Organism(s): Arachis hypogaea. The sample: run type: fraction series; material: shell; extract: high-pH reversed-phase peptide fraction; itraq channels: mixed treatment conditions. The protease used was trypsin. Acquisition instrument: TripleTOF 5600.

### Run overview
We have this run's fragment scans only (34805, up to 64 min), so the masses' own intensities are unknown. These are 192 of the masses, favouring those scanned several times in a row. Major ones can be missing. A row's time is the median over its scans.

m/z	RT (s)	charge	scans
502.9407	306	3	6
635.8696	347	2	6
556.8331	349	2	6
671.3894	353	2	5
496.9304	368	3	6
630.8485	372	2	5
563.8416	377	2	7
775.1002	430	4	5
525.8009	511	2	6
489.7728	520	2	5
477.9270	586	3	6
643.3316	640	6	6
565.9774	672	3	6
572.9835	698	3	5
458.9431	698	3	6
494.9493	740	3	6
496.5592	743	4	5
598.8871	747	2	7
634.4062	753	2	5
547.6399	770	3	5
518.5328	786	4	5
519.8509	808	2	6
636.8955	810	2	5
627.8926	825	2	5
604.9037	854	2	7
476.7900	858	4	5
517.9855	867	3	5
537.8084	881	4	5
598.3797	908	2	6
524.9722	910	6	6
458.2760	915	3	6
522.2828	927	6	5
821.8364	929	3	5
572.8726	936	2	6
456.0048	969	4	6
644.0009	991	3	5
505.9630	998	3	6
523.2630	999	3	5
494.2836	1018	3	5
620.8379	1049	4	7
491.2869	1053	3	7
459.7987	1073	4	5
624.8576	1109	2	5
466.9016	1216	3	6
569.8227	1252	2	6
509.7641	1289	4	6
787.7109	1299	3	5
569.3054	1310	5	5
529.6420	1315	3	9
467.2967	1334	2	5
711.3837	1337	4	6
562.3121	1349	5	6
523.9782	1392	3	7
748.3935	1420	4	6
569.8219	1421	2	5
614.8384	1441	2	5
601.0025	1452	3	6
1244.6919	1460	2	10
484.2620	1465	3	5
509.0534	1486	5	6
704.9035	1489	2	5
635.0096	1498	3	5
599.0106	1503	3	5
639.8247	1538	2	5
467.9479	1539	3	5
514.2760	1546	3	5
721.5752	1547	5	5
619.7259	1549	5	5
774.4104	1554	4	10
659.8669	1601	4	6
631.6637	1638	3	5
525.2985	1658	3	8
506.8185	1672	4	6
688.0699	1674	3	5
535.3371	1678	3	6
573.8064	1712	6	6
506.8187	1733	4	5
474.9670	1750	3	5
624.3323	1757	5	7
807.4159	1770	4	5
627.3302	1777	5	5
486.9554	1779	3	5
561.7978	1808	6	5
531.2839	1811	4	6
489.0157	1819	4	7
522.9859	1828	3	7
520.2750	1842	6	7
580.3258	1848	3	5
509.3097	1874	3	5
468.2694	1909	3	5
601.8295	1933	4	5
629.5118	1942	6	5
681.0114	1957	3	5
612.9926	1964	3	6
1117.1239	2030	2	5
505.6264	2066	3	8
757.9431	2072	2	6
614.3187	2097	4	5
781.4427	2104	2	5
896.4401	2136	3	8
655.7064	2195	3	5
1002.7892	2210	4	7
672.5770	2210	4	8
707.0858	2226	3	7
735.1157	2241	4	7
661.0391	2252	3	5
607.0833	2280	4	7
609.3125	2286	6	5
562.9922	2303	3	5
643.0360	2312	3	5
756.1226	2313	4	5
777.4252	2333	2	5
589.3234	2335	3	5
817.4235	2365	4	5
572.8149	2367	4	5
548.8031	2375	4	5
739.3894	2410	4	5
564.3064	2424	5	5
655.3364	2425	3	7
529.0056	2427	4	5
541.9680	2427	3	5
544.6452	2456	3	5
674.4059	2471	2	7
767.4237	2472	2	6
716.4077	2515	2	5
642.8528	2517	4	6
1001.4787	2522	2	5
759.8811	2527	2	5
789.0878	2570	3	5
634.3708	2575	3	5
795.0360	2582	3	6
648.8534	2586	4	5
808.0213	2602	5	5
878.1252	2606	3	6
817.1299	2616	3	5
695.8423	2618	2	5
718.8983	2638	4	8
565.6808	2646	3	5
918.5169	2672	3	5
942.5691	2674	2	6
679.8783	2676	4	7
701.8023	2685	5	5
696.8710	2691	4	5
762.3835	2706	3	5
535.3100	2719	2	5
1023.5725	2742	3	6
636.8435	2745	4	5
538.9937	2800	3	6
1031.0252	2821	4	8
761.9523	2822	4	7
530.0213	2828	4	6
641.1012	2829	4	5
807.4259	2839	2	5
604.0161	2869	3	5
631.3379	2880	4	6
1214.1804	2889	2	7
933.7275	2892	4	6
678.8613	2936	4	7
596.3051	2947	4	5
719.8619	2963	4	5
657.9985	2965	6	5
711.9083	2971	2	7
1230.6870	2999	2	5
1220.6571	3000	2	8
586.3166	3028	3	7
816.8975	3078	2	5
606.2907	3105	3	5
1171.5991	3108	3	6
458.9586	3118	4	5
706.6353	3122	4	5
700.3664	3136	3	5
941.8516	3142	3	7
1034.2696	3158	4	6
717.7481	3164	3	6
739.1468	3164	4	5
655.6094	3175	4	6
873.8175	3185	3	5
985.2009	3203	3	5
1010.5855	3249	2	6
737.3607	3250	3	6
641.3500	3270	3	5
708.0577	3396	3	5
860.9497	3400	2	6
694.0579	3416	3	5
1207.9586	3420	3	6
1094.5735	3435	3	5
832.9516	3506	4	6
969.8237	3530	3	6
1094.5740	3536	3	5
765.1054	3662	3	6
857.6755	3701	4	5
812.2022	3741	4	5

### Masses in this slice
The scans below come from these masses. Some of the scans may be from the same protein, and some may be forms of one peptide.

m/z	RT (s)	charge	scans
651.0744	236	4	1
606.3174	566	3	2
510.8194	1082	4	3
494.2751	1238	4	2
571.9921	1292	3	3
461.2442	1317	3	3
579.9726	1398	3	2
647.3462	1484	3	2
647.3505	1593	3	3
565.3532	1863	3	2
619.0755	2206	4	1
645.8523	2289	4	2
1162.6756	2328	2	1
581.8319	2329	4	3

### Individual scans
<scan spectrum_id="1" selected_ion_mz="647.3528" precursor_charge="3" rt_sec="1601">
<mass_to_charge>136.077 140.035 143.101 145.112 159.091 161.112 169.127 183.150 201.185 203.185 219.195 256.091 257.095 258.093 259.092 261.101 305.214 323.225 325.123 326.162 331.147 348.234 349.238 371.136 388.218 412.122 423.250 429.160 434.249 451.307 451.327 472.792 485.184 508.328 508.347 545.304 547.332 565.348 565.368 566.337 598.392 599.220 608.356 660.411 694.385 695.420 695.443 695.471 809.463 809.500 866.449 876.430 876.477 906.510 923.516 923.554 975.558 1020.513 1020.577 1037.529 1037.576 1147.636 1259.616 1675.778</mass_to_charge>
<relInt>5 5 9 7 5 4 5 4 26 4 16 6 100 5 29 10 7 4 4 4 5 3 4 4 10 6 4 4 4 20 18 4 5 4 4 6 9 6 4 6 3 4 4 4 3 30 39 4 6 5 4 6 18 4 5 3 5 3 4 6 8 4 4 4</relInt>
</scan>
Fragment assignments:
451.327 → y1
876.477 → b5
547.332 → b2
305.214 → intact tag
975.558 → b6
508.347 → y2
434.249 → b1
866.449 → y6
565.368 → y3
Best candidate: [+304.2054]-ELVDDVVEGN[+0.9840]GGK[+304.2054] (40%); [+304.2054]-ELVDDVVEGNGGK[+304.2054] isolated at M+1 (15%)
The 1 Da shift has two readings: isotope or deamidation.
From: Uncharacterized protein (Ahy_A04g017068, A0A445D9V5), if the peptide is right

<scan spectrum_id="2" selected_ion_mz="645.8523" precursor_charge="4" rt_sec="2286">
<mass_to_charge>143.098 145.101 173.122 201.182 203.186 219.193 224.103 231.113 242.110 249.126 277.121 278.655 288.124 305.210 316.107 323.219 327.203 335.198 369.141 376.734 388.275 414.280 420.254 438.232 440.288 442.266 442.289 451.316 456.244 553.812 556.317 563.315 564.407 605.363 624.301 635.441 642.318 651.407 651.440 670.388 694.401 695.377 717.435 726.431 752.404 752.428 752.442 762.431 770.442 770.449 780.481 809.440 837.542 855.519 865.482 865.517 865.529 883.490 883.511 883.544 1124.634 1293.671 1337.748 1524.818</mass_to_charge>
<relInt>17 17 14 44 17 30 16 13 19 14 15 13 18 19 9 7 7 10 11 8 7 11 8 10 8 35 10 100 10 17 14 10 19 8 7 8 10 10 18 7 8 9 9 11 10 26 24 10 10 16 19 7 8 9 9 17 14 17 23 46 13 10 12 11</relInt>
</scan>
Fragment assignments:
451.316 → y1
883.544 → b5
442.266 → b1
752.442 → b4-H2O
780.481 → y4
564.407 → y2
651.440 → y3
553.812 → b8-H2O 2+
865.517 → b5-H2O
770.449 → b4
556.317 → b2
1124.634 → b8
1524.818 → b12
414.280 → a1
456.244 → int(PSGLT)
335.198 → b3 2+
Best candidate: [+304.2054]-HNLTLPSGLTADEFESLK[+304.2054] (99%)
From: Abscisic acid receptor (Ahy_Scaffold1g107443, A0A444WVQ5)

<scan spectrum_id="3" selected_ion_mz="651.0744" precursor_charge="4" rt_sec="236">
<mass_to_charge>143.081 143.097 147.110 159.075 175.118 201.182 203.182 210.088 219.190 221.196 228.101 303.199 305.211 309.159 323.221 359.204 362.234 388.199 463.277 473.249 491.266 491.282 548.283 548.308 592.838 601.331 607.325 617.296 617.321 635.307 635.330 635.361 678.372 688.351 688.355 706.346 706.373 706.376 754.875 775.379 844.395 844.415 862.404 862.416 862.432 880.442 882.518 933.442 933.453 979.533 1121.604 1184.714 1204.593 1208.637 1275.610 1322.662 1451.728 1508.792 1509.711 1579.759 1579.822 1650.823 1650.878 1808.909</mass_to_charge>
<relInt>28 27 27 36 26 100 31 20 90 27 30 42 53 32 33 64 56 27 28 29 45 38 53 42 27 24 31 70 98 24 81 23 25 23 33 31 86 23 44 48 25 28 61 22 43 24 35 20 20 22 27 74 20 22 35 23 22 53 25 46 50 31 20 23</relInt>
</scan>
Fragment assignments:
617.321 → b4-H2O
706.373 → b5
635.330 → b4
359.204 → y3
362.234 → b1
305.211 → intact tag
1579.822 → y12
775.379 → b6-H2O
754.875 → y11 2+
548.308 → b3
491.282 → b2
688.355 → b5-H2O
1650.823 → y13
473.249 → y4
463.277 → a2
1121.604 → y7
175.118 → y1
678.372 → a5
880.442 → b7
1808.909 → y15
1208.637 → y8
1451.728 → y10
862.416 → b7-H2O
933.453 → b8-H2O
Best candidate: [+304.2054]-GEGSASSAAAGENSTDK[+304.2054]NPSR (99%)
From: Abscisic acid receptor (Ahy_Scaffold1g107443, A0A444WVQ5)

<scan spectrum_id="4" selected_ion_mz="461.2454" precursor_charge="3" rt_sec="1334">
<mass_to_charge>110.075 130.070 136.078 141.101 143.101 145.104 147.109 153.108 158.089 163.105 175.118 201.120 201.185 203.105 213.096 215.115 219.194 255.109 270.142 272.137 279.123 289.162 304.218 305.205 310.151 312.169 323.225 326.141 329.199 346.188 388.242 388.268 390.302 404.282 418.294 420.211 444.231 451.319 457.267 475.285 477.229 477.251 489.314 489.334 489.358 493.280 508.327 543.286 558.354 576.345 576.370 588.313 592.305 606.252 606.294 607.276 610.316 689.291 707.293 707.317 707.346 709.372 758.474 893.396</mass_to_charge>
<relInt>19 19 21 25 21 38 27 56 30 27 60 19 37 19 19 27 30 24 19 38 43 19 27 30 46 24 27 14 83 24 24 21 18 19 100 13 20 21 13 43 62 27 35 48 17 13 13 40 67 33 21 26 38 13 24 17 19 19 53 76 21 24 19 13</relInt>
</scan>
Fragment assignments:
418.294 → b1
707.317 → y6
558.354 → b3-H2O
477.229 → y4
175.118 → y1
489.334 → b2
272.137 → y2-NH3
576.370 → b3
289.162 → y2
689.291 → y6-H2O
758.474 → b5-H2O
390.302 → a1
Best candidate: [+304.2054]-LASVTEGMNR (95%)
From: Abscisic acid receptor (Ahy_Scaffold1g107443, A0A444WVQ5)

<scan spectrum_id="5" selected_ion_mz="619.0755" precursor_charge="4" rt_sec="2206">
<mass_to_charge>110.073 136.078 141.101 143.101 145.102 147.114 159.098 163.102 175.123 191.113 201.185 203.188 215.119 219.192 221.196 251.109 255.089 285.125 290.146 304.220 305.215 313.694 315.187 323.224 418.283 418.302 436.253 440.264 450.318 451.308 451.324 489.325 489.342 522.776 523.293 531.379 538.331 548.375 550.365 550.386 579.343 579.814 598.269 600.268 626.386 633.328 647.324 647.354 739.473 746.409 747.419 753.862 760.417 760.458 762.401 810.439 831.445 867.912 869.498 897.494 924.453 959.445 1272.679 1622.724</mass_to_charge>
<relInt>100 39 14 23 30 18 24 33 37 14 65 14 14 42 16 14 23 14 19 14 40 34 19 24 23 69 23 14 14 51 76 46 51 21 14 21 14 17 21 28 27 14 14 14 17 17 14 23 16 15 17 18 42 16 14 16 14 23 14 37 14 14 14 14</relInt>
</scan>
Fragment assignments:
110.073 → imm H
418.302 → b1
489.325 → b2
136.078 → imm Y
313.694 → b3 2+
867.912 → y14 2+
290.146 → y2
753.862 → y12 2+
626.386 → b3
633.328 → y5
739.473 → b4
746.409 → y6
924.453 → y15 2+
Best candidate: [+304.2054]-IAHLLDYNDRPDLTIEDR (90%)
From: phosphoenolpyruvate carboxylase (Ahy_A09g041379, A0A445BCL2)

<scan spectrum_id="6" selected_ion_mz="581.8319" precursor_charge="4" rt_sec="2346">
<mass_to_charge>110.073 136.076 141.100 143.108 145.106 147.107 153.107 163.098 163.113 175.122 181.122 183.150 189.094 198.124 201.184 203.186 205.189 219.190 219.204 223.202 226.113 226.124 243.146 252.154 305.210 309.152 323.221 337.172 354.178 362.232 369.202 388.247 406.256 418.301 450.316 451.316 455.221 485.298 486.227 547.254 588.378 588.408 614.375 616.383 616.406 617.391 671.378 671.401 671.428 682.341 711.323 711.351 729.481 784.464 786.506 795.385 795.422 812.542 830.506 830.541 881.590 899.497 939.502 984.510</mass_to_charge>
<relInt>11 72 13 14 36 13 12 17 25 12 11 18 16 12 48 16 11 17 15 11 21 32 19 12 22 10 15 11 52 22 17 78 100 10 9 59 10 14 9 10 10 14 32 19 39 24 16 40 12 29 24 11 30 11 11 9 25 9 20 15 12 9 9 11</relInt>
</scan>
Fragment assignments:
406.256 → b1
136.076 → imm Y
451.316 → y1
354.178 → int(PQQ)
671.401 → y3
616.406 → b3
614.375 → y2
729.481 → b4
305.210 → intact tag
830.541 → b5
485.298 → b2-H2O
588.408 → a3
455.221 → int(TPQQ)
899.497 → y5
Best candidate: [+304.2054]-TPILTPQQLEDIGYK[+304.2054] (99%)
From: Uncharacterized protein (Ahy_A04g017068, A0A445D9V5)

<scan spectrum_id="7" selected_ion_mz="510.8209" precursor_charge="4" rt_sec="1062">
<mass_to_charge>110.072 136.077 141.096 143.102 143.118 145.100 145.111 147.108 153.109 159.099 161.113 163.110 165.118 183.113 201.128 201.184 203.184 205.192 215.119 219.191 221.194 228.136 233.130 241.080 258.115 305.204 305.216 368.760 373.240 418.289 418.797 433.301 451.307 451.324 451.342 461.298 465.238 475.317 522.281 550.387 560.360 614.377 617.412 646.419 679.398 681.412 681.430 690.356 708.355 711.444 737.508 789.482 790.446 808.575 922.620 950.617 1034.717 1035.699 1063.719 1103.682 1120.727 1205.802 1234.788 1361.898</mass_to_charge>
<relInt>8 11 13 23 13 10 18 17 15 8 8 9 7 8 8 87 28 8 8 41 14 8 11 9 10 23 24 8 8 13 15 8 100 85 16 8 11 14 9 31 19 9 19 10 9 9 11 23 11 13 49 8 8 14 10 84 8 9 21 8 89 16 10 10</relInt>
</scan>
Fragment assignments:
1120.727 → b5
451.324 → y1
950.617 → b3
737.508 → b1
550.387 → y2
1063.719 → b4
617.412 → b6 2+
418.797 → b2 2+
808.575 → a2
681.430 → b7 2+
1361.898 → b7
922.620 → a3
789.482 → y4-H2O
790.446 → y4-NH3
1103.682 → b5-NH3
Best candidate: [+304.2054]-K[+304.2054]VNLGIQEVK[+304.2054] (99%)
From: Protein SIEVE ELEMENT OCCLUSION B (Ahy_B09g097957, A0A444XQB3)

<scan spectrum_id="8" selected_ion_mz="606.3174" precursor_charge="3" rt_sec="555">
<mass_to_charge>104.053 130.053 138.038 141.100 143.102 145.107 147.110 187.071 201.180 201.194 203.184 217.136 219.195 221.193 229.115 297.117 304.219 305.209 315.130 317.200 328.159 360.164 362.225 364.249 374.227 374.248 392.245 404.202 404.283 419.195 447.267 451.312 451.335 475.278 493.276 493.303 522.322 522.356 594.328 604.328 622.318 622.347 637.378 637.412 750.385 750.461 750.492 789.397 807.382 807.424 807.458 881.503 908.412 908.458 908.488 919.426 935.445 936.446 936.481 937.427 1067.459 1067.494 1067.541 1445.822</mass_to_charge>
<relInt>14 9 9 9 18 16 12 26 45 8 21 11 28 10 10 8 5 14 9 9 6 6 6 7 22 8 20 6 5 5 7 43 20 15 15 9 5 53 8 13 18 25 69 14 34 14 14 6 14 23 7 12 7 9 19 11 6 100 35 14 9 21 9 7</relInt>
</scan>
Fragment assignments:
936.446 → b6
637.378 → y3
522.356 → y2
451.312 → y1
750.385 → b4
187.071 → int(GE)
622.347 → b3
807.424 → b5
1067.494 → b7
392.245 → b1
475.278 → b2-H2O
104.053 → imm M
750.461 → y4
305.209 → intact tag
604.328 → b3-H2O
881.503 → y5
919.426 → b6-NH3
908.458 → a6
315.130 → int(EQG)
297.117 → int(EQG-H2O)
594.328 → a3
364.249 → a1
789.397 → b5-H2O
Best candidate: [+304.2054]-STEQGEMIDAK[+304.2054] (99%)
From: phosphoenolpyruvate carboxylase (Ahy_A09g041379, A0A445BCL2)

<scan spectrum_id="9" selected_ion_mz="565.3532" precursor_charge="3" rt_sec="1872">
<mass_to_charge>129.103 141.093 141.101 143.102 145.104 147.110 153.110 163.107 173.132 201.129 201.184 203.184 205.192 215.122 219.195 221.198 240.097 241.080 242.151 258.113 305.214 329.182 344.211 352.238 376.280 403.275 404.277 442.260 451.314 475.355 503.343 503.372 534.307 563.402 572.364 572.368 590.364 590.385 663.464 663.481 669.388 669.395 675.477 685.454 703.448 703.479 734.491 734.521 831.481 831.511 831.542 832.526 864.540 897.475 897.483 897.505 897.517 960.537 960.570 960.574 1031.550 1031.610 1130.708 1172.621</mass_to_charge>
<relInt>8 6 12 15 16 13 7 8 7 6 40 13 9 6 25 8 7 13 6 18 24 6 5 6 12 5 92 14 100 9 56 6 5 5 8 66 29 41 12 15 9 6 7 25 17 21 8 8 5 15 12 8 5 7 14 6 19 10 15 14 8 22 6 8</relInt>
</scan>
Fragment assignments:
451.314 → y1
404.277 → b1
572.368 → b3-H2O
503.343 → b2
590.385 → b3
685.454 → b4-H2O
305.214 → intact tag
1031.610 → b7
703.479 → b4
831.511 → b5
960.570 → b6
663.464 → y3
376.280 → a1
475.355 → a2
734.521 → y4
329.182 → int(SLQ)
242.151 → int(LQ)
Best candidate: [+304.2054]-VVSLQEAVIK[+304.2054] (99%)
From: Uncharacterized protein (Ahy_A04g017068, A0A445D9V5)

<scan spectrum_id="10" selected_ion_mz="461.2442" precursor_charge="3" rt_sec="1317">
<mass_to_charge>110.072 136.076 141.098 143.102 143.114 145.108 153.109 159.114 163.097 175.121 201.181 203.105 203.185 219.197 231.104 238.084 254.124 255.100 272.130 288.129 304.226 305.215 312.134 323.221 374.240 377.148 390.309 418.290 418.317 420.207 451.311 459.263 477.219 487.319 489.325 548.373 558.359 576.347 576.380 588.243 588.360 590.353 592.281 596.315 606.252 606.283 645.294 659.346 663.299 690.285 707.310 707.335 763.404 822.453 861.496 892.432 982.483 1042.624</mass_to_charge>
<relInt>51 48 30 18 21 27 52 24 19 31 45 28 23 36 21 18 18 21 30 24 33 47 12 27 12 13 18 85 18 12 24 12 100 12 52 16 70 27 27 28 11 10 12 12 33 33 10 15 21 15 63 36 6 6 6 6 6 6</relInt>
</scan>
The same precursor as scan 4 and at about the same time. Recurring here: that scan's b1, b2, y1, y4 and y6.
Fragment assignments:
477.219 → y4
418.290 → b1
558.359 → b3-H2O
707.310 → y6
489.325 → b2
606.252 → y5
175.121 → y1
272.130 → y2-NH3
588.243 → y5-H2O
390.309 → a1
548.373 → a3
690.285 → y6-NH3
420.207 → y3
Best candidate: [+304.2054]-LASVTEGMNR (80%)
From: Abscisic acid receptor (Ahy_Scaffold1g107443, A0A444WVQ5), if the peptide is right

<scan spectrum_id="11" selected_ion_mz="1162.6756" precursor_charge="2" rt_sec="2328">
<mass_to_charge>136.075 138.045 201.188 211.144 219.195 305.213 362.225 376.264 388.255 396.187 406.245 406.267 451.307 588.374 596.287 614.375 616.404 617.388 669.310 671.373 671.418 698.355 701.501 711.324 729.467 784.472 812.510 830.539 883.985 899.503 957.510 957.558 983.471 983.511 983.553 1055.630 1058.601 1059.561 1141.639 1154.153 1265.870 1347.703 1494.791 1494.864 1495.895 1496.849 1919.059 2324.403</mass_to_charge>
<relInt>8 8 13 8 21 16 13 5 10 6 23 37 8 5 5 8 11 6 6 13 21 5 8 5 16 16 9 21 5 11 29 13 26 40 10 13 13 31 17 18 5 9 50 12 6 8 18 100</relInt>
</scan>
The same neutral mass as scan 6, at another charge and at about the same time. Recurring here: scan 6's b1, b3, b4, b5, y1, y2 and y5.
Fragment assignments:
1494.791 → y10
406.267 → b1
830.539 → b5
1154.153 → precursor-NH3 2+
1919.059 → y14
1141.639 → y7
729.467 → b4
784.472 → y4
1055.630 → b7
899.503 → y5
616.404 → b3
812.510 → b5-H2O
614.375 → y2
136.075 → imm Y
451.307 → y1
711.324 → int(PQQLED)
Best candidate: [+304.2054]-TPILTPQQLEDIGYK[+304.2054] (99%)
From: Uncharacterized protein (Ahy_A04g017068, A0A445D9V5)

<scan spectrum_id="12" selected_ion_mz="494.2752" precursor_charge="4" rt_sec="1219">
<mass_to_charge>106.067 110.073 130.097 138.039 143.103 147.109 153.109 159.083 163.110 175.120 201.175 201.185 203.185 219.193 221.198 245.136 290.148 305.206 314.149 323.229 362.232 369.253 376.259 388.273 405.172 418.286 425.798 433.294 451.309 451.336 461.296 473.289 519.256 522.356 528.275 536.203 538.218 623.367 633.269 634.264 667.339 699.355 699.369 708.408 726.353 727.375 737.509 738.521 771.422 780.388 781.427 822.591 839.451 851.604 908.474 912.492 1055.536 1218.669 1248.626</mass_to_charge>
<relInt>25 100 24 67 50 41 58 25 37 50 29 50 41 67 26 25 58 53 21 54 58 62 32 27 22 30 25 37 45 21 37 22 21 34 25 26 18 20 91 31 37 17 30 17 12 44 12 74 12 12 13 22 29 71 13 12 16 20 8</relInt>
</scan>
Fragment assignments:
633.269 → y5
369.253 → b1 2+
290.148 → y2
175.120 → y1
536.203 → y4
425.798 → b2 2+
822.591 → a2
405.172 → y3
737.509 → b1
Best candidate: [+304.2054]-K[+304.2054]LPFSSAPMDDR isolated at M+2 (99%)
From: anthranilate synthase (Ahy_B09g099660, A0A444XUC6)

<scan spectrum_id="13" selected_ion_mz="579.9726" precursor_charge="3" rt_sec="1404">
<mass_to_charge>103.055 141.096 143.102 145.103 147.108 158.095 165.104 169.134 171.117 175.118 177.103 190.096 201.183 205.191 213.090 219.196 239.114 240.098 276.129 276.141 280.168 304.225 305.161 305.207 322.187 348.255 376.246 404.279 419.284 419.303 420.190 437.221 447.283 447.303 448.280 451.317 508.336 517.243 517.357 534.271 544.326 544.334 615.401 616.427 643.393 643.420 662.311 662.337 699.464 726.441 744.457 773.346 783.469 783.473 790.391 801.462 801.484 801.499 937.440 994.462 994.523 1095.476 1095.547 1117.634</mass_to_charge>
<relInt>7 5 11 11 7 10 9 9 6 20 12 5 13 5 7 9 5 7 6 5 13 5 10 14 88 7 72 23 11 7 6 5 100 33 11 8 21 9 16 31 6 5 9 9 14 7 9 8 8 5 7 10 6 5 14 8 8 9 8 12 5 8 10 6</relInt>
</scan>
Fragment assignments:
447.283 → b2
322.187 → y2
376.246 → b1
534.271 → y4
175.118 → y1
790.391 → y6
994.462 → y8
419.284 → a2
773.346 → y6-NH3
158.095 → y1-NH3
305.161 → y2-NH3
517.243 → y4-NH3
801.484 → b6
662.337 → y5
937.440 → y7
348.255 → a1
744.457 → b5
643.420 → b4
420.190 → y3-NH3
783.469 → b6-H2O
544.334 → b3
437.221 → y3
726.441 → b5-H2O
Best candidate: [+304.2054]-AAPVTGFQQPDFR (99%)
From: Protein SIEVE ELEMENT OCCLUSION B (Ahy_B09g097957, A0A444XQB3)

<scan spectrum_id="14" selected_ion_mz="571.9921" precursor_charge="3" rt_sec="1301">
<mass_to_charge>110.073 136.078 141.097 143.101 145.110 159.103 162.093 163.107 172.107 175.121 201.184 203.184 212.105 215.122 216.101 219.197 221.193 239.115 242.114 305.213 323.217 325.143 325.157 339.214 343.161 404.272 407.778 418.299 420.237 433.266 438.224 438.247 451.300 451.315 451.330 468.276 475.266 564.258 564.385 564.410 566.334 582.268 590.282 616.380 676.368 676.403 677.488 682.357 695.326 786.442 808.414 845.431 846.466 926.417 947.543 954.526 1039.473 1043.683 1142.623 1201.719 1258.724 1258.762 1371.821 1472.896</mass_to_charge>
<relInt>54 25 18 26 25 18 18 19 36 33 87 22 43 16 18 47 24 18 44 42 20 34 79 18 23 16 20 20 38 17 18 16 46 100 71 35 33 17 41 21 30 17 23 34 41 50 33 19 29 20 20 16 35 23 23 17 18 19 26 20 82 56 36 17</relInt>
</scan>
Fragment assignments:
451.315 → y1
1258.724 → y10
325.157 → b3-H2O
110.073 → imm H
242.114 → b2
305.213 → intact tag
1371.821 → y11
677.488 → y3
343.161 → b3
564.410 → y2
1201.719 → y9
407.778 → y4 2+
1472.896 → y12
Best candidate: [+42.0106]-AQTIGASGATHLIK[+304.2054] (99%)
From: Protein SIEVE ELEMENT OCCLUSION B (Ahy_B09g097957, A0A444XQB3)

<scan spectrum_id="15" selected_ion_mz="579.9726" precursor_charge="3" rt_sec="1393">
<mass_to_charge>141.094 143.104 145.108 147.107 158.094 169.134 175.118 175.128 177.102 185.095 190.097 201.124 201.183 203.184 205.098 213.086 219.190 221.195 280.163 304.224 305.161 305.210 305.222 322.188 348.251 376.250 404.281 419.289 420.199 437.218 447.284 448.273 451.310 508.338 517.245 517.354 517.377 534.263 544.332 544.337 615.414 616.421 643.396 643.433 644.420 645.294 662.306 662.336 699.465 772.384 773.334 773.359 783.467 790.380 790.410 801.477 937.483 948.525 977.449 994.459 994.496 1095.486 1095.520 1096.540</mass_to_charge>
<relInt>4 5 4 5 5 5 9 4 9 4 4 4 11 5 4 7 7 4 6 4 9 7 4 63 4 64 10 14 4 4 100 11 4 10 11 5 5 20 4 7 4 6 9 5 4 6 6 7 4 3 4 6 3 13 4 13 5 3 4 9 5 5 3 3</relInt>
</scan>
Same precursor as scan 13 and at about the same time. Shared peaks include scan 13's b6, y1, y2, y3, y4, y5, y6 and y8.
Fragment assignments:
447.284 → b2
376.250 → b1
322.188 → y2
534.263 → y4
419.289 → a2
790.380 → y6
801.477 → b6
517.245 → y4-NH3
643.396 → b4
994.459 → y8
175.118 → y1
305.161 → y2-NH3
305.210 → intact tag
662.336 → y5
213.086 → int(PD)
544.337 → b3
773.359 → y6-NH3
645.294 → y5-NH3
158.094 → y1-NH3
615.414 → a4
348.251 → a1
201.124 → int(VT)
977.449 → y8-NH3
437.218 → y3
783.467 → b6-H2O
1095.520 → y9
772.384 → y6-H2O
Best candidate: [+304.2054]-AAPVTGFQQPDFR (99%)
From: Protein SIEVE ELEMENT OCCLUSION B (Ahy_B09g097957, A0A444XQB3)

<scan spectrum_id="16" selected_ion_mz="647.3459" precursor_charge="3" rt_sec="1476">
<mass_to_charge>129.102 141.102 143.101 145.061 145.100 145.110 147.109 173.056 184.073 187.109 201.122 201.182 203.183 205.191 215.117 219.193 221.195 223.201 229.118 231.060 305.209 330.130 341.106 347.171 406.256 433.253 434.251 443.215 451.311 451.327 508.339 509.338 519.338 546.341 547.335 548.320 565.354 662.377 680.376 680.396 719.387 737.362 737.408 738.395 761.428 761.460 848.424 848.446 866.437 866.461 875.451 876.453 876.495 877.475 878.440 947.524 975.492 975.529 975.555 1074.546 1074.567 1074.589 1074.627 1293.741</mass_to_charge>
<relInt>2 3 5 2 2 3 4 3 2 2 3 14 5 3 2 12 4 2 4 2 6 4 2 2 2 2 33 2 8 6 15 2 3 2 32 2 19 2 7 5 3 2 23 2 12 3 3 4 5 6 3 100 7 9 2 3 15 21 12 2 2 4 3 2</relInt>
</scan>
Fragment assignments:
876.453 → b5
434.251 → b1
547.335 → b2
737.408 → y5
975.529 → b6
565.354 → y3
508.339 → y2
761.428 → b4
451.311 → y1
866.461 → y6
305.209 → intact tag
680.396 → y4
229.118 → int(VE)
848.446 → y6-H2O
1074.589 → b7
173.056 → int(GN[+0.9840])
201.122 → int(VE-CO)
519.338 → a2
947.524 → y7-H2O
231.060 → int(DD)
145.061 → int(GN[+0.9840]-CO)
406.256 → a1
548.320 → y3-NH3
509.338 → y2 13C
Best candidate: [+304.2054]-ELVDDVVEGN[+0.9840]GGK[+304.2054] (99%)
From: Uncharacterized protein (Ahy_A04g017068, A0A445D9V5)

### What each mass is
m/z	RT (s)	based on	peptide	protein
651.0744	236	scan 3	[+304.2054]-GEGSASSAAAGENSTDK[+304.2054]NPSR	Abscisic acid receptor (A0A444WVQ5)
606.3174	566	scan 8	[+304.2054]-STEQGEMIDAK[+304.2054]	phosphoenolpyruvate carboxylase (A0A445BCL2)
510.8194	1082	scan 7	[+304.2054]-K[+304.2054]VNLGIQEVK[+304.2054]	Protein SIEVE ELEMENT OCCLUSION B (A0A444XQB3)
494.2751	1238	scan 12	[+304.2054]-K[+304.2054]LPFSSAPMDDR isolated at M+2	anthranilate synthase (A0A444XUC6)
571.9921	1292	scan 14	[+42.0106]-AQTIGASGATHLIK[+304.2054]	Protein SIEVE ELEMENT OCCLUSION B (A0A444XQB3)
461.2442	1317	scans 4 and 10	[+304.2054]-LASVTEGMNR	Abscisic acid receptor (A0A444WVQ5)
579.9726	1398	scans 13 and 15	[+304.2054]-AAPVTGFQQPDFR	Protein SIEVE ELEMENT OCCLUSION B (A0A444XQB3)
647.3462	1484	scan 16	[+304.2054]-ELVDDVVEGN[+0.9840]GGK[+304.2054]	Uncharacterized protein (A0A445D9V5)
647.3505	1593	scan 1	[+304.2054]-ELVDDVVEGN[+0.9840]GGK[+304.2054] (only a guess)	Uncharacterized protein (A0A445D9V5), if the peptide is right
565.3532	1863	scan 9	[+304.2054]-VVSLQEAVIK[+304.2054]	Uncharacterized protein (A0A445D9V5)
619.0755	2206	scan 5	[+304.2054]-IAHLLDYNDRPDLTIEDR	phosphoenolpyruvate carboxylase (A0A445BCL2)
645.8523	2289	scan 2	[+304.2054]-HNLTLPSGLTADEFESLK[+304.2054]	Abscisic acid receptor (A0A444WVQ5)
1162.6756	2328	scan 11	[+304.2054]-TPILTPQQLEDIGYK[+304.2054]	Uncharacterized protein (A0A445D9V5)
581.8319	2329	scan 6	[+304.2054]-TPILTPQQLEDIGYK[+304.2054]	Uncharacterized protein (A0A445D9V5)

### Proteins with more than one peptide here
- Scans 2, 3 and 4: 3 peptides of Abscisic acid receptor (Ahy_Scaffold1g107443, A0A444WVQ5). These scans cover residues 4-42 and 205-214 of its 218 residues. Scan 10 may belong here too.
- Scans 5 and 8: 2 peptides of phosphoenolpyruvate carboxylase (Ahy_A09g041379, A0A445BCL2). These scans cover residues 231-248 and 827-837 of its 1096 residues.
- Scans 6, 9, 11 and 16: 3 peptides of Uncharacterized protein (Ahy_A04g017068, A0A445D9V5). These scans cover residues 211-220, 301-315 and 411-423 of its 446 residues. Scan 1 may belong here too.
- Scans 7, 13, 14 and 15: 3 peptides of Protein SIEVE ELEMENT OCCLUSION B (Ahy_B09g097957, A0A444XQB3). These scans cover residues 2-15, 63-75 and 453-462 of its 656 residues.